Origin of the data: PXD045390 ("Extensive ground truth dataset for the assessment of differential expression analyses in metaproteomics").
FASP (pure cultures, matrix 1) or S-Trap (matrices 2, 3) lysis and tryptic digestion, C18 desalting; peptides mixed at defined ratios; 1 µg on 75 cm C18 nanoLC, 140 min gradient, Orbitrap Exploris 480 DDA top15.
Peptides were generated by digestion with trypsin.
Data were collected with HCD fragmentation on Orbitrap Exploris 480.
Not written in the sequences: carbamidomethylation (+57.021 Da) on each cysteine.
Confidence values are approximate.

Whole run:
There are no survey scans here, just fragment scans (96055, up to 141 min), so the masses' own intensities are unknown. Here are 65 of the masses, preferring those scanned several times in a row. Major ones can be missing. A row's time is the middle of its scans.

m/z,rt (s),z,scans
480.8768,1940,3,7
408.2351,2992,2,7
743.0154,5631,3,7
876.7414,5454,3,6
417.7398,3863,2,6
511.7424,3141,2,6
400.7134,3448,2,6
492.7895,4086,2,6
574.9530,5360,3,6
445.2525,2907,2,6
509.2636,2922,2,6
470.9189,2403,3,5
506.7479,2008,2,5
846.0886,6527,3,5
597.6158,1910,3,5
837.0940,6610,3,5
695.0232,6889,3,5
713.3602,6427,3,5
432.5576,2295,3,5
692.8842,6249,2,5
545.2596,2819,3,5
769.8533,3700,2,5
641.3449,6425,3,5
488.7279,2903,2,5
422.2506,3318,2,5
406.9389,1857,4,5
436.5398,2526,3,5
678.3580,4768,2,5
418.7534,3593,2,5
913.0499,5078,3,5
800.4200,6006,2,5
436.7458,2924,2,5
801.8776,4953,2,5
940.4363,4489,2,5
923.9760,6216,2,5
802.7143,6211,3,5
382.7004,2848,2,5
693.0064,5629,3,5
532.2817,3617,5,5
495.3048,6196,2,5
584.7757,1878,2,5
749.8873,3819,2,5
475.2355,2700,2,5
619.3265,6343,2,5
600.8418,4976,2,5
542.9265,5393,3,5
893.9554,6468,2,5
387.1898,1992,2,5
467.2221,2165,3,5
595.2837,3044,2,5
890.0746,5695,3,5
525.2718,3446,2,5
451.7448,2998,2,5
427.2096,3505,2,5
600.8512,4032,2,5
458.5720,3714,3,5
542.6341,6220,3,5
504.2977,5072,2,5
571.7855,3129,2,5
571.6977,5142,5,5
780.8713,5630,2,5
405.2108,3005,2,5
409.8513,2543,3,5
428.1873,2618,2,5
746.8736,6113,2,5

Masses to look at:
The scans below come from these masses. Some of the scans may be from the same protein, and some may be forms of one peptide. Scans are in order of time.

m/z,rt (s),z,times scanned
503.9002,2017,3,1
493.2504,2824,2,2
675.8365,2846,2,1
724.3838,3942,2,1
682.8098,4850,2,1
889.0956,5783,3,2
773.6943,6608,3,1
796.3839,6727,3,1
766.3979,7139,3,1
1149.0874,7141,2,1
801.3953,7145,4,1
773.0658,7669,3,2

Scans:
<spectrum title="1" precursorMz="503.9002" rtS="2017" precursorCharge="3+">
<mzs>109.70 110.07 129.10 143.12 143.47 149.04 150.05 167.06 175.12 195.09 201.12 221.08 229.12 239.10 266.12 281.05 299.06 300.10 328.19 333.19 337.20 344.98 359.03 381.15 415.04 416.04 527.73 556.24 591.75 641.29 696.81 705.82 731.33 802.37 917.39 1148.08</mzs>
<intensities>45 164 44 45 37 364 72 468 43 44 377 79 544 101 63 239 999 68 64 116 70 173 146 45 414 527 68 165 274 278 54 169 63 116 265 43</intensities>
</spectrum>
Identified fragments: 175.12 -> y1 +R; 333.19 -> y3 +TG; 731.33 -> y6 +TCH; 802.37 -> y7 +A; 917.39 -> y8 +D; 527.73 -> y9++ +H; 556.24 -> y10++ +G; 591.75 -> y11++ +A; 641.29 -> y12++ +V; 705.82 -> y13++ +E; 229.12 -> b2 +VE; 328.19 -> b3 +V; 696.81 -> y13-H2O++; 201.12 -> a2; 195.09 -> internal GH; 266.12 -> internal AGH; 381.15 -> internal AGHD; 110.07 -> immonium H
Likeliest peptide: VEVAGHDATCHTGR [confident]

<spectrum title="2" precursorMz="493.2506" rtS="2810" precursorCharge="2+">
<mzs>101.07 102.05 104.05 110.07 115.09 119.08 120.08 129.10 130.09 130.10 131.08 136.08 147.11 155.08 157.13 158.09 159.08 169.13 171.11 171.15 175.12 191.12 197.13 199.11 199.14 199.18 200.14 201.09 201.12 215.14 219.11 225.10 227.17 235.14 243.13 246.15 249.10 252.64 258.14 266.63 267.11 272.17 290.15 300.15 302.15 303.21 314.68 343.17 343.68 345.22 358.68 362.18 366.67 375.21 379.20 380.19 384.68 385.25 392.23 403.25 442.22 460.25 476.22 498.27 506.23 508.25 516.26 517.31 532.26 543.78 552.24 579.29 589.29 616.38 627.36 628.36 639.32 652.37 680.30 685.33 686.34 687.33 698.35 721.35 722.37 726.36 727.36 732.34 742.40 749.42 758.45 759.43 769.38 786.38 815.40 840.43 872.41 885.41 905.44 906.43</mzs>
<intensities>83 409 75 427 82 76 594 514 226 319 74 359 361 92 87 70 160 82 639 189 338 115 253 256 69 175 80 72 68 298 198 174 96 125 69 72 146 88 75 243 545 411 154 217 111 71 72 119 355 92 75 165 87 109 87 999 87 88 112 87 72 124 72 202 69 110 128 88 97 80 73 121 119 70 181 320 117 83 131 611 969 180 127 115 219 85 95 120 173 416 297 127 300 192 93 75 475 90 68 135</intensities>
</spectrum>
Identified fragments: 175.12 -> y1 +R; 246.15 -> y2 +A; 345.22 -> y3 +V; 460.25 -> y4 +D; 589.29 -> y5 +E; 686.34 -> y6 +P; 343.68 -> y6++; 815.40 -> y7 +E; 872.41 -> y8 +G; 171.11 -> b2 +IG; 300.15 -> b3 +E; 158.09 -> y1-NH3; 102.05 -> immonium E
Likeliest peptide: IGEPEDVAR [confident]
Probably mixed in: FAAAEPEPR/2 at m/z 494.25, with 219.11 -> b2; 272.17 -> y2; 290.15 -> b3; 498.27 -> y4; 698.35 -> y6; 769.38 -> y7

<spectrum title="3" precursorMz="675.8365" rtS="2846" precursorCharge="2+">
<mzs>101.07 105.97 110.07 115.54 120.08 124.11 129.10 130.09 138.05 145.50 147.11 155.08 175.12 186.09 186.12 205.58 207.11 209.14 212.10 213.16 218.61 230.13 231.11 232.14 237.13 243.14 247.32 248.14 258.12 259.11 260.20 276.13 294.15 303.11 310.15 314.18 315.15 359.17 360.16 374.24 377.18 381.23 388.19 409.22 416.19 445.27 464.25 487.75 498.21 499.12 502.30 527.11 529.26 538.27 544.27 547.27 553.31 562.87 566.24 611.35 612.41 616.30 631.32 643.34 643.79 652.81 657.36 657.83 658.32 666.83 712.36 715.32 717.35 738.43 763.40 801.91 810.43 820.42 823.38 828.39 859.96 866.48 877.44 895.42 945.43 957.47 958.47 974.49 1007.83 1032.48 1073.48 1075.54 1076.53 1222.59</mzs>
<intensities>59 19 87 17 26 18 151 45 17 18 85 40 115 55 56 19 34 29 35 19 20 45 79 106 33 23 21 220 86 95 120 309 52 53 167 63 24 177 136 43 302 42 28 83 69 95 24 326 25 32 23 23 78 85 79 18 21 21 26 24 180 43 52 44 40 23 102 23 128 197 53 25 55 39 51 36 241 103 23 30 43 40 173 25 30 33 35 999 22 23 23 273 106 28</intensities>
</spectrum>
Identified fragments: 147.11 -> y1 +K; 260.20 -> y2 +L; 502.30 -> y4 +NQ; 763.40 -> y7 +SSS; 820.42 -> y8 +G; 877.44 -> y9 +G; 974.49 -> y10 +P; 487.75 -> y10++; 1075.54 -> y11 +T; 538.27 -> y11++; 276.13 -> b2 +QF; 377.18 -> b3 +T; 129.10 -> y1-H2O; 130.09 -> y1-NH3; 957.47 -> y10-NH3; 529.26 -> y11-H2O++; 258.12 -> b2-H2O; 259.11 -> b2-NH3; 359.17 -> b3-H2O; 360.16 -> b3-NH3; 101.07 -> a1; 248.14 -> a2; 666.83 -> precursor-H2O++; 155.08 -> internal PG; 212.10 -> internal PGG; 120.08 -> immonium F; 958.47 -> y10-NH3 M+1
Likeliest peptide: QFTPGGSSSNQLK [confident]
Probably mixed in: ATHVPVGEDQKQHLELAR/3 at m/z 676.69, with 175.12 -> y1; 310.15 -> b3; 409.22 -> b4; 738.43 -> y6; 866.48 -> y7

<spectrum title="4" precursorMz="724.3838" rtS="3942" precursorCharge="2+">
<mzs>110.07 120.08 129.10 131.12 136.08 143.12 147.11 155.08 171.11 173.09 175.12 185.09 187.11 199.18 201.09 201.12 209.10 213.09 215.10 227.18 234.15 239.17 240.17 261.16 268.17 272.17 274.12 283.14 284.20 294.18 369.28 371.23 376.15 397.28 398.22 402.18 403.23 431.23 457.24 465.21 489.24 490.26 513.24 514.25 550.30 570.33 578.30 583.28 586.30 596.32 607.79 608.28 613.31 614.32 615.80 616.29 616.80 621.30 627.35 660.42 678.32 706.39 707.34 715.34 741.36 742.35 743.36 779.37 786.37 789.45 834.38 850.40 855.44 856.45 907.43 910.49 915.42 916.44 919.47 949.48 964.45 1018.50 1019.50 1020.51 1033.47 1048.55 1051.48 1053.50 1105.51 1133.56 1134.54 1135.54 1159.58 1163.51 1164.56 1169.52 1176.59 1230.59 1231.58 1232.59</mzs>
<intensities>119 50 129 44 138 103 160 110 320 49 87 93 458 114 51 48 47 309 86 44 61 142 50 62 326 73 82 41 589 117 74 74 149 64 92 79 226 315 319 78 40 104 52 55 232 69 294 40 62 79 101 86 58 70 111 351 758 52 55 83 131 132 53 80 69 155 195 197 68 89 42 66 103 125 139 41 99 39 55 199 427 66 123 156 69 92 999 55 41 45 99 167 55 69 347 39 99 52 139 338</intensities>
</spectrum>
Identified fragments: 147.11 -> y1 +K; 234.15 -> y2 +S; 490.26 -> y6; 621.30 -> y7 +M; 678.32 -> y8 +G; 779.37 -> y9 +T; 850.40 -> y10 +A; 907.43 -> y11 +G; 964.45 -> y12 +G; 1051.48 -> y13 +S; 1164.56 -> y14 +I; 171.11 -> b2 +VA; 284.20 -> b3 +I; 397.28 -> b4 +I; 129.10 -> y1-H2O; 1033.47 -> y13-H2O; 143.12 -> a2; 369.28 -> a4; 371.23 -> internal IISG
Likeliest peptide: VAIISGGATGMGGAASK [confident]
Probably mixed in: ICQVCGTGNLSLK/2 at m/z 725.37, with 274.12 -> b2; 402.18 -> b3; 789.45 -> y8; 949.48 -> y9; 1048.55 -> y10

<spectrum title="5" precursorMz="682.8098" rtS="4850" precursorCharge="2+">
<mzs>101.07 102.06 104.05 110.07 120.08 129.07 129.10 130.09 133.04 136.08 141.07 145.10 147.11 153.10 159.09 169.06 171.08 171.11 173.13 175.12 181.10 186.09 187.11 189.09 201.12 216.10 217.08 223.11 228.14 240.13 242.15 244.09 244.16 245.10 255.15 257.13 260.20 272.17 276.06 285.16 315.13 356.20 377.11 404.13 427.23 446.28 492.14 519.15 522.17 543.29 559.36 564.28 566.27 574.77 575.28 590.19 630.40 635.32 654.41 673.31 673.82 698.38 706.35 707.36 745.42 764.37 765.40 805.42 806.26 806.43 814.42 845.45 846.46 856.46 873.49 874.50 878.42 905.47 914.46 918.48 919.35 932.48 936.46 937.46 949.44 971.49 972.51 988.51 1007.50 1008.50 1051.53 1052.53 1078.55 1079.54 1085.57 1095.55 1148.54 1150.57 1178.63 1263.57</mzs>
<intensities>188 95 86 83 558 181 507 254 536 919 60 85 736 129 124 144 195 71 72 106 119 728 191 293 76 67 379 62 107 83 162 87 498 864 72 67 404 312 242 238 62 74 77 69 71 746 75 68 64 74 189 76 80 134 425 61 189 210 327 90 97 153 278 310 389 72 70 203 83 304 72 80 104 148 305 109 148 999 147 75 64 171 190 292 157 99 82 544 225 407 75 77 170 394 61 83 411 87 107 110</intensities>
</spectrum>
Identified fragments: 147.11 -> y1 +K; 260.20 -> y2 +L; 446.28 -> y3 +W; 559.36 -> y4 +I; 630.40 -> y5 +A; 745.42 -> y6 +D; 873.49 -> y7 +Q; 988.51 -> y8 +D; 1148.54 -> y9 +C; 574.77 -> y9++; 1263.57 -> y10 +D; 217.08 -> b2 +TD; 377.11 -> b3 +C; 492.14 -> b4 +D; 806.26 -> b7 +QDA; 919.35 -> b8 +I; 129.10 -> y1-H2O; 130.09 -> y1-NH3; 856.46 -> y7-NH3; 971.49 -> y8-NH3; 566.27 -> y9-NH3++; 189.09 -> a2; 315.13 -> internal QDA; 404.13 -> internal CDQ; 519.15 -> internal DCDQ; 101.07 -> immonium Q; 133.04 -> immonium C(cam); 159.09 -> immonium W
Likeliest peptide: TDCDQDAIWLK [confident]
Probably mixed in: GQVAAMVAAYEPR/2 at m/z 681.85, with 175.12 -> y1; 186.09 -> b2; 272.17 -> y2; 285.16 -> b3; 356.20 -> b4; 427.23 -> b5; 564.28 -> y4; 706.35 -> y6; 805.42 -> y7; 936.46 -> y8; 1007.50 -> y9

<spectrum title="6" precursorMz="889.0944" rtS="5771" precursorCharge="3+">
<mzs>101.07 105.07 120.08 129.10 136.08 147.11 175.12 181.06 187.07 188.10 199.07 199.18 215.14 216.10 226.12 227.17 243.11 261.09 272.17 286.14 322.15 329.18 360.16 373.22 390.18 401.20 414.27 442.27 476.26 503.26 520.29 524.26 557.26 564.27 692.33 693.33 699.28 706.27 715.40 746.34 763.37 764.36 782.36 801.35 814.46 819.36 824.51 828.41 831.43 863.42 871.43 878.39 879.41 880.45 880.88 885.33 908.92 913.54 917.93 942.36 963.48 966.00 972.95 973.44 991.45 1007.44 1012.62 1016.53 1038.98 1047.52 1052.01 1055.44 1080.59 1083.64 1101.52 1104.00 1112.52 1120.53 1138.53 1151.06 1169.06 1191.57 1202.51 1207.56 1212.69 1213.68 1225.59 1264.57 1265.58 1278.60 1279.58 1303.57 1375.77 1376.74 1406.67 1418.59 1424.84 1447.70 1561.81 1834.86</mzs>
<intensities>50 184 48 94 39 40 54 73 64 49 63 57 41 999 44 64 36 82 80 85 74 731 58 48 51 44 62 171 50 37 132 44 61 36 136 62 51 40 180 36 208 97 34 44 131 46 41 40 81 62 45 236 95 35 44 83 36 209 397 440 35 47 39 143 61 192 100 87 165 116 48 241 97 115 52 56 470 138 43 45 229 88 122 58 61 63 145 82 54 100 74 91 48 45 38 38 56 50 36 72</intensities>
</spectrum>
Identified fragments: 175.12 -> y1 +R; 272.17 -> y2 +P; 373.22 -> y3 +T; 520.29 -> y4 +F; 692.33 -> y6 +GD; 763.37 -> y7 +A; 878.39 -> y8 +D; 1007.44 -> y9 +E; 1120.53 -> y10 +L; 1191.57 -> y11 +A; 1278.60 -> y12 +S; 1406.67 -> y13 +K; 1834.86 -> y17; 917.93 -> y17++; 1038.98 -> y19++ +NQ; 1112.52 -> y20++ +F; 1169.06 -> y21++ +I; 1225.59 -> y22++ +L; 216.10 -> b2 +SQ; 329.18 -> b3 +L; 442.27 -> b4 +I; 831.43 -> b7 +FNQ; 503.26 -> y4-NH3; 746.34 -> y7-NH3; 908.92 -> y17-H2O++; 972.95 -> y18-H2O++; 973.44 -> y18-NH3++; 1104.00 -> y20-NH3++; 199.07 -> b2-NH3; 764.36 -> b14-H2O++; 1138.53 -> b21-NH3++; 188.10 -> a2; 414.27 -> a4; 187.07 -> internal DA; 199.18 -> internal LI-CO; 226.12 -> internal QP; 227.17 -> internal LI; 243.11 -> internal NQ; 390.18 -> internal FNQ; 401.20 -> internal SALE; 557.26 -> internal PSEDK; 101.07 -> immonium Q; 120.08 -> immonium F
Likeliest peptide: SQLIFNQPSEDKSALEDAGDFTPR [confident]

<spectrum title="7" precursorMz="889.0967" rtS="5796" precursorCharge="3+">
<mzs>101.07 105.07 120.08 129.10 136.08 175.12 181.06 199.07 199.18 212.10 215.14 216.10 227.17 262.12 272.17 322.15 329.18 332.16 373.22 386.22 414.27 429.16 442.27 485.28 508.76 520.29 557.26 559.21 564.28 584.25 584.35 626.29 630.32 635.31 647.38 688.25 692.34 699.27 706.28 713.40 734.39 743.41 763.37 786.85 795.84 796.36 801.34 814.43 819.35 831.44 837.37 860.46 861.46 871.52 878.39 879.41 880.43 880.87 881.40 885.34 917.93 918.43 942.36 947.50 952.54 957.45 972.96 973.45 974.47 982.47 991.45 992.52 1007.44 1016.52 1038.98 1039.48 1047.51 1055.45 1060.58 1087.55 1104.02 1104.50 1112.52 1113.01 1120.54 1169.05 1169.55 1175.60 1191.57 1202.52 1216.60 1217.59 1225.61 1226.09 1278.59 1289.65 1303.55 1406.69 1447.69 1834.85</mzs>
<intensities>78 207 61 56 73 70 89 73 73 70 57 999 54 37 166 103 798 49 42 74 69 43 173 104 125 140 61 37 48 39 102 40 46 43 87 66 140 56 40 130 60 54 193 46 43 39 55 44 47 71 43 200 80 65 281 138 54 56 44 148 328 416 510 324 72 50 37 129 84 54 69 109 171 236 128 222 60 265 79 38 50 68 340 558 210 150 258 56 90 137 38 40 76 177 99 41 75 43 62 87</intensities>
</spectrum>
Same precursor as scan 6 and at about the same time. Recurring here: scan 6's y11, y12, y13, y17, y17++, y19++, y20++ and y21++.
Identified fragments: 175.12 -> y1 +R; 272.17 -> y2 +P; 373.22 -> y3 +T; 520.29 -> y4 +F; 692.34 -> y6 +GD; 763.37 -> y7 +A; 1007.44 -> y9 +ED; 1191.57 -> y11 +AL; 1278.59 -> y12 +S; 1406.69 -> y13 +K; 1834.85 -> y17; 917.93 -> y17++; 1038.98 -> y19++ +NQ; 1112.52 -> y20++ +F; 1169.05 -> y21++ +I; 216.10 -> b2 +SQ; 329.18 -> b3 +L; 442.27 -> b4 +I; 831.44 -> b7 +FNQ; 972.96 -> y18-H2O++; 973.45 -> y18-NH3++; 199.07 -> b2-NH3; 414.27 -> a4; 199.18 -> internal LI-CO; 227.17 -> internal LI; 262.12 -> internal FN; 429.16 -> internal PSED; 557.26 -> internal PSEDK; 101.07 -> immonium Q; 120.08 -> immonium F; 918.43 -> y17++ M+1; 1039.48 -> y19++ M+1; 1169.55 -> y21++ M+1
Likeliest peptide: SQLIFNQPSEDKSALEDAGDFTPR [confident]

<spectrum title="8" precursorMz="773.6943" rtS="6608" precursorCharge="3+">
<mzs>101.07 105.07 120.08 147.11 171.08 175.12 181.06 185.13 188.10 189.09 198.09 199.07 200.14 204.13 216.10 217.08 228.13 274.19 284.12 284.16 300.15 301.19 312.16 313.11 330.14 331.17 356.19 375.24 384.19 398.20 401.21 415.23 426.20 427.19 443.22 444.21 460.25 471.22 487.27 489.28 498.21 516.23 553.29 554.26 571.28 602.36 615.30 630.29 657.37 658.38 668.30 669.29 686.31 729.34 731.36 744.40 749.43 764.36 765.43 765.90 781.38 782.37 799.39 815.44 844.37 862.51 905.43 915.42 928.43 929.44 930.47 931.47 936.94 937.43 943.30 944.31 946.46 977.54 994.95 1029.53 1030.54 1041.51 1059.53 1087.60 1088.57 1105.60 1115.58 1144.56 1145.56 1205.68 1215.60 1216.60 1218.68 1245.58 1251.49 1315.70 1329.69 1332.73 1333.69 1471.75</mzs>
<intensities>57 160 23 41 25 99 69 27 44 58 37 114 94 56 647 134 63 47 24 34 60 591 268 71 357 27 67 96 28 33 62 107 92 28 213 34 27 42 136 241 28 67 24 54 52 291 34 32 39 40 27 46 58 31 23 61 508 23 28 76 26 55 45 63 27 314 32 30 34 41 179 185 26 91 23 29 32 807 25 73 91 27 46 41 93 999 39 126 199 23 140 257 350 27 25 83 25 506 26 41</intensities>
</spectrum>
Identified fragments: nothing assigned
Likeliest peptide: no confident match
A peptide near this m/z would explain some peaks: SQNLQDLFLNTVR/2 at m/z 774.41, with 175.12 -> y1; 216.10 -> b2; 274.19 -> y2; 375.24 -> y3; 443.22 -> b4; 489.28 -> y4; 571.28 -> b5; 602.36 -> y5; 686.31 -> b6; 749.43 -> y6; 799.39 -> b7; 862.51 -> y7; 977.54 -> y8; 1105.60 -> y9; 1218.68 -> y10; 1332.73 -> y11

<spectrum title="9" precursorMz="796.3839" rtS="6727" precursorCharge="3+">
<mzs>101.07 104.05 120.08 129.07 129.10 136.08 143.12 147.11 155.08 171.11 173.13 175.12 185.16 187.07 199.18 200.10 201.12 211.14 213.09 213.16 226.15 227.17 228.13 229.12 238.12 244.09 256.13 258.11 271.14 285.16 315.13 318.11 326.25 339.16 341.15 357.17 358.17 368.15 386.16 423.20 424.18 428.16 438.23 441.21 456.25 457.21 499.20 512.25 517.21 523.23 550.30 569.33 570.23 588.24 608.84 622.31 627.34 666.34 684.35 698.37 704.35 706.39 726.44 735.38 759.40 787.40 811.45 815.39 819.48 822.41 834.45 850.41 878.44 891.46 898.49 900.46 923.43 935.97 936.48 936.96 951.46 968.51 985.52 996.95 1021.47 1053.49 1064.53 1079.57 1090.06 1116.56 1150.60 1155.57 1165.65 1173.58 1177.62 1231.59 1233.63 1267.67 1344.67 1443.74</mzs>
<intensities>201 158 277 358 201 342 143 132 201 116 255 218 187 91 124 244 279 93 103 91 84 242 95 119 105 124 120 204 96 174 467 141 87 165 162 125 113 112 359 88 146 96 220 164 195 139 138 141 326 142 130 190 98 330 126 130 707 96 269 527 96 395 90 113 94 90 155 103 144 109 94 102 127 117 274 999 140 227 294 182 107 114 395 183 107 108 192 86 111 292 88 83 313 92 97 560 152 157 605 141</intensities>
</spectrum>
Identified fragments: 175.12 -> y1 +R; 627.34 -> y5; 698.37 -> y6 +A; 811.45 -> y7 +I; 898.49 -> y8 +S; 985.52 -> y9 +S; 1116.56 -> y10 +M; 1231.59 -> y11 +D; 1344.67 -> y12 +I; 1443.74 -> y13 +V; 900.46 -> y17++; 935.97 -> y18++ +A; 129.07 -> b2 +GA; 200.10 -> b3 +A; 315.13 -> b4 +D; 386.16 -> b5 +A; 517.21 -> b6 +M; 588.24 -> b7 +A; 891.46 -> y17-H2O++; 368.15 -> b5-H2O; 499.20 -> b6-H2O; 570.23 -> b7-H2O; 101.07 -> a2; 358.17 -> a5; 155.08 -> internal PG; 173.13 -> internal TV-CO; 185.16 -> internal VI-CO; 187.07 -> internal AD; 201.12 -> internal TV; 213.16 -> internal VI; 229.12 -> internal ID; 238.12 -> internal PGT-H2O; 256.13 -> internal PGT; 258.11 -> internal AAD; 318.11 -> internal DAM; 569.33 -> internal PGTTVI; 104.05 -> immonium M; 120.08 -> immonium F; 936.48 -> y18++ M+1
Likeliest peptide: GAADAMAPGTTVIDMSSIAPHFAR [confident]

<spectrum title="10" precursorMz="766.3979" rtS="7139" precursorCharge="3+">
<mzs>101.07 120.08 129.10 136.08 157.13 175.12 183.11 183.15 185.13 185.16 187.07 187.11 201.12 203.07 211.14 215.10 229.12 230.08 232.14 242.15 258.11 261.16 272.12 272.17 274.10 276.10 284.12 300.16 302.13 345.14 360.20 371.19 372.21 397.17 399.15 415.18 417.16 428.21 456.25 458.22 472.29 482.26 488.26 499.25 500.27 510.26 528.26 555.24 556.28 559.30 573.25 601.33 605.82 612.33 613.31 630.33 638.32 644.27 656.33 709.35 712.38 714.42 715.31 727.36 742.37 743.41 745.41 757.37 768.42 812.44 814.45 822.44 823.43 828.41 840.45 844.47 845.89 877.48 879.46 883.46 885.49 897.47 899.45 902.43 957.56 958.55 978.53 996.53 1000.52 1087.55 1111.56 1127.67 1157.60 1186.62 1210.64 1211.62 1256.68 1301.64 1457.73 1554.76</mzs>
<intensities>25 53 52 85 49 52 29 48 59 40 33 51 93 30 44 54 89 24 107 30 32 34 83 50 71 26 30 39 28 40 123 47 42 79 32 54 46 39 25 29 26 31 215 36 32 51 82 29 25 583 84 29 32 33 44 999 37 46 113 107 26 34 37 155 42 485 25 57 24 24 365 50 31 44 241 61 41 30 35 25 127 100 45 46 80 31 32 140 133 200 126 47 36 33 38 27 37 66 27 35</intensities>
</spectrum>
Identified fragments: 175.12 -> y1 +R; 232.14 -> y2 +G; 360.20 -> y3 +Q; 488.26 -> y4 +Q; 559.30 -> y5 +A; 630.33 -> y6 +A; 743.41 -> y7 +I; 372.21 -> y7++; 814.45 -> y8 +A; 885.49 -> y9 +A; 1000.52 -> y10 +D; 1087.55 -> y11 +S; 1186.62 -> y12 +V; 1301.64 -> y13 +D; 1457.73 -> y15 +GV; 229.12 -> b2 +EV; 300.16 -> b3 +A; 415.18 -> b4 +D; 528.26 -> b5 +L; 656.33 -> b6 +Q; 727.36 -> b7 +A; 840.45 -> b8 +L; 897.47 -> b9 +G; 996.53 -> b10 +V; 1111.56 -> b11 +D; 1210.64 -> b12 +V; 1554.76 -> b16; 613.31 -> y6-NH3; 397.17 -> b4-H2O; 510.26 -> b5-H2O; 638.32 -> b6-H2O; 709.35 -> b7-H2O; 822.44 -> b8-H2O; 823.43 -> b8-NH3; 879.46 -> b9-H2O; 978.53 -> b10-H2O; 201.12 -> a2; 500.27 -> a5; 157.13 -> internal AL-CO; 185.13 -> internal AL; 187.07 -> internal AD; 187.11 -> internal VS; 203.07 -> internal SD; 215.10 -> internal VD; 242.15 -> internal LQ; 258.11 -> internal DAA; 272.12 -> internal GVD; 274.10 -> internal SDA; 284.12 -> internal DVS-H2O; 302.13 -> internal DVS; 345.14 -> internal SDAA; 371.19 -> internal GVDV; 417.16 -> internal DVSD; 428.21 -> internal ADLQ; 101.07 -> immonium Q
Likeliest peptide: EVADLQALGVDVSDAAIAAQQGR [confident]

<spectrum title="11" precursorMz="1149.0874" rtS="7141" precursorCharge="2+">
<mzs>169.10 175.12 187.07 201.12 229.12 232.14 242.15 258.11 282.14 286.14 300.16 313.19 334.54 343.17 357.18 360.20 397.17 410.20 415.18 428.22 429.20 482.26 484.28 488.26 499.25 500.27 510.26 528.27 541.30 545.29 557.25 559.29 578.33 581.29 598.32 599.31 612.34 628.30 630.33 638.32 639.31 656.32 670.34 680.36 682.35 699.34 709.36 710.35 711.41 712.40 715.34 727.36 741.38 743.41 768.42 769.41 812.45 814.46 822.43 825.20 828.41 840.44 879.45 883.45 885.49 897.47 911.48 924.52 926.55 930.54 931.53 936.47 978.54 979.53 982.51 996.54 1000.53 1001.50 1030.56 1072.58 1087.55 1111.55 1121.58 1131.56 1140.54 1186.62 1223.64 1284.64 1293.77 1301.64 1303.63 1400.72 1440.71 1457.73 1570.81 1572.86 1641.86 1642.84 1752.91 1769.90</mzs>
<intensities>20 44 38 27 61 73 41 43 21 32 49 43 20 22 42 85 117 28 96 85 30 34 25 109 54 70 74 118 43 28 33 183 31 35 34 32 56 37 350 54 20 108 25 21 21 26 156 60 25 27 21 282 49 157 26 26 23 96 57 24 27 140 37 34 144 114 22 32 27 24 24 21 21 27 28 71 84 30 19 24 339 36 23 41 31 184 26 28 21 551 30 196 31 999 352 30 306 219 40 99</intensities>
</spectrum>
The same neutral mass as scan 10, in a different charge state and at about the same time. The peaks in common include that scan's y7, y8, y9, y10, y11, y12, y13 and y15.
Identified fragments: 175.12 -> y1 +R; 232.14 -> y2 +G; 360.20 -> y3 +Q; 488.26 -> y4 +Q; 559.29 -> y5 +A; 630.33 -> y6 +A; 743.41 -> y7 +I; 814.46 -> y8 +A; 885.49 -> y9 +A; 1000.53 -> y10 +D; 1087.55 -> y11 +S; 1186.62 -> y12 +V; 1301.64 -> y13 +D; 1400.72 -> y14 +V; 1457.73 -> y15 +G; 1570.81 -> y16 +L; 1641.86 -> y17 +A; 1769.90 -> y18 +Q; 229.12 -> b2 +EV; 300.16 -> b3 +A; 415.18 -> b4 +D; 528.27 -> b5 +L; 656.32 -> b6 +Q; 727.36 -> b7 +A; 840.44 -> b8 +L; 897.47 -> b9 +G; 996.54 -> b10 +V; 1111.55 -> b11 +D; 982.51 -> y10-H2O; 1440.71 -> y15-NH3; 1752.91 -> y18-NH3; 282.14 -> b3-H2O; 397.17 -> b4-H2O; 510.26 -> b5-H2O; 638.32 -> b6-H2O; 709.36 -> b7-H2O; 822.43 -> b8-H2O; 879.45 -> b9-H2O; 978.54 -> b10-H2O; 201.12 -> a2; 500.27 -> a5; 812.45 -> a8; 187.07 -> internal AD; 242.15 -> internal LQ; 258.11 -> internal DAA; 286.14 -> internal VAD; 313.19 -> internal LQA; 357.18 -> internal DLQ; 428.22 -> internal ADLQ
Likeliest peptide: EVADLQALGVDVSDAAIAAQQGR [confident]

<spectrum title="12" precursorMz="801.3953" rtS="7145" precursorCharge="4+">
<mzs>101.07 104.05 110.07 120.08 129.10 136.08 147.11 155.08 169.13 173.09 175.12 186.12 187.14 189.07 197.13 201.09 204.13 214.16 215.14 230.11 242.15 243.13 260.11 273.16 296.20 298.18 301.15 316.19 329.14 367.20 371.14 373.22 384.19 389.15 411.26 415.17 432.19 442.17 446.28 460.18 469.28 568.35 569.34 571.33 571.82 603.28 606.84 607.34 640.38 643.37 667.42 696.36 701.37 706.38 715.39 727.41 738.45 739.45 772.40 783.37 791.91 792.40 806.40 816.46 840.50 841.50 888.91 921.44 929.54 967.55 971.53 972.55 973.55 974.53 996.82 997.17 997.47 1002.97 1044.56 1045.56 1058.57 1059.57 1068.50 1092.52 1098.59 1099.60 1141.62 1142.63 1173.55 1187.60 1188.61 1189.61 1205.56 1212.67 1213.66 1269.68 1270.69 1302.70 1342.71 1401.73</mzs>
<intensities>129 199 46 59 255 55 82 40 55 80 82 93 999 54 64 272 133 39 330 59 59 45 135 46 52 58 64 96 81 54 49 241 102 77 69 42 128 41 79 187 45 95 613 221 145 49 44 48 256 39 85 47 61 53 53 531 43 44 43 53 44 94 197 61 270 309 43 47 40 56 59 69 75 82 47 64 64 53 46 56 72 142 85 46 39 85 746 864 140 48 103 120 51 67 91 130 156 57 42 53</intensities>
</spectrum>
Identified fragments: 147.11 -> y1 +K; 204.13 -> y2 +G; 367.20 -> y3 +Y; 806.40 -> y7; 921.44 -> y8 +D; 1068.50 -> y9 +F; 1205.56 -> y10 +H; 603.28 -> y10++; 888.91 -> y15++; 1002.97 -> y17++ +DI; 1173.55 -> y20++ +PML; 996.82 -> y26+++; 215.14 -> b2 +TI; 316.19 -> b3 +T; 129.10 -> y1-H2O; 186.12 -> y2-H2O; 197.13 -> b2-H2O; 298.18 -> b3-H2O; 411.26 -> b4-H2O; 187.14 -> a2; 101.07 -> immonium Q; 104.05 -> immonium M; 110.07 -> immonium H; 120.08 -> immonium F; 136.08 -> immonium Y
Likeliest peptide: TITLQDGKPMLDIVDDELHFDPQDVYGK [fairly confident]
Probably mixed in: SGKPVVVATQMLESMISAPVPTR/3 at m/z 800.10, with 175.12 -> y1; 273.16 -> b3; 373.22 -> y3; 469.28 -> b5; 568.35 -> b6; 569.34 -> y5; 640.38 -> y6; 727.41 -> y7; 738.45 -> b8; 840.50 -> y8; 971.53 -> y9; 1058.57 -> y10; 1098.59 -> b11; 1187.60 -> y11

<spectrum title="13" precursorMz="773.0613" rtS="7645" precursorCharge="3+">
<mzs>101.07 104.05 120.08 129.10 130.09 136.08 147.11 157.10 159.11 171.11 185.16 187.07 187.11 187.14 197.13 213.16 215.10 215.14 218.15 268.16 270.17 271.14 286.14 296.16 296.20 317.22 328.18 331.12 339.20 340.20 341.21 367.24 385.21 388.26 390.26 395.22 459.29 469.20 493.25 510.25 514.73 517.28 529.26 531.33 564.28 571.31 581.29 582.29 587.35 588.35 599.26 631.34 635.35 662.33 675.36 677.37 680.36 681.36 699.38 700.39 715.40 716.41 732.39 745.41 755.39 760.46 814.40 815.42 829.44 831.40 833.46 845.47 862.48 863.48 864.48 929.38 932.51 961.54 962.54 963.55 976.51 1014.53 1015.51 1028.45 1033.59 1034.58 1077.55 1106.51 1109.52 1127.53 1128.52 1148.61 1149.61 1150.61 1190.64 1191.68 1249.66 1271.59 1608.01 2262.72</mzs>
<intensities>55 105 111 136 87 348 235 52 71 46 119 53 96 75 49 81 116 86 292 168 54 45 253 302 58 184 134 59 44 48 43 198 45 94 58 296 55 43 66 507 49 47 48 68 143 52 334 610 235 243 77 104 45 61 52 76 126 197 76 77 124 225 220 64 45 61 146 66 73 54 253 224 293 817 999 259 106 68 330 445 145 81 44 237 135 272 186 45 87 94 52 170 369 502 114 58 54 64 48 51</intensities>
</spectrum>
Identified fragments: 147.11 -> y1 +K; 317.22 -> y3 +AV; 159.11 -> y3++; 631.34 -> y6 +NAE; 732.39 -> y7 +T; 845.47 -> y8 +L; 976.51 -> y9 +M; 1077.55 -> y10 +T; 1190.64 -> y11 +I; 599.26 -> b6; 929.38 -> b10; 1028.45 -> b11 +V; 129.10 -> y1-H2O; 130.09 -> y1-NH3; 171.11 -> a2; 286.14 -> a3; 104.05 -> immonium M
Likeliest peptide: TPDDAVSGADVVITMLTNAEAVK [confident]

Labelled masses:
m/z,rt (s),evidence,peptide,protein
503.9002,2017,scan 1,VEVAGHDATCHTGR,hisI
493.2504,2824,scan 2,IGEPEDVAR,Short-chain dehydrogenase (Q1MKN2)
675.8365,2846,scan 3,QFTPGGSSSNQLK,2-hydroxy-3-oxopropionate reductase (Q1MCR7)
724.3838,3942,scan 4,VAIISGGATGMGGAASK,Short-chain dehydrogenase (Q1MKN2)
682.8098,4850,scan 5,TDCDQDAIWLK,hisI
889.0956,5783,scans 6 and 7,SQLIFNQPSEDKSALEDAGDFTPR,hisI
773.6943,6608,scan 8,unknown,-
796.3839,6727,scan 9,GAADAMAPGTTVIDMSSIAPHFAR,2-hydroxy-3-oxopropionate reductase (Q1MCR7)
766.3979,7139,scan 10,EVADLQALGVDVSDAAIAAQQGR,Short-chain dehydrogenase (Q1MKN2)
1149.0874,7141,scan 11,EVADLQALGVDVSDAAIAAQQGR,Short-chain dehydrogenase (Q1MKN2)
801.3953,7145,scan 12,TITLQDGKPMLDIVDDELHFDPQDVYGK,hisI
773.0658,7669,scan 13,TPDDAVSGADVVITMLTNAEAVK,2-hydroxy-3-oxopropionate reductase (Q1MCR7)

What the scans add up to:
- Scans 1, 5, 6, 7 and 12: 4 peptides of Phosphoribosyl-AMP cyclohydrolase (hisI, Q1MGA3, Rhizobium johnstonii). These scans cover residues 2-25, 92-116 and 123-150 of its 150 residues.
- Scans 2, 4, 10 and 11: 3 peptides of Short-chain dehydrogenase (RL0975, Q1MKN2, Rhizobium johnstonii). These scans cover residues 5-21 and 193-224 of its 251 residues.
- Scans 3, 9 and 13: 3 peptides of 2-hydroxy-3-oxopropionate reductase (RL3773, Q1MCR7, Rhizobium johnstonii). These scans cover residues 59-81, 88-111 and 234-246 of its 303 residues.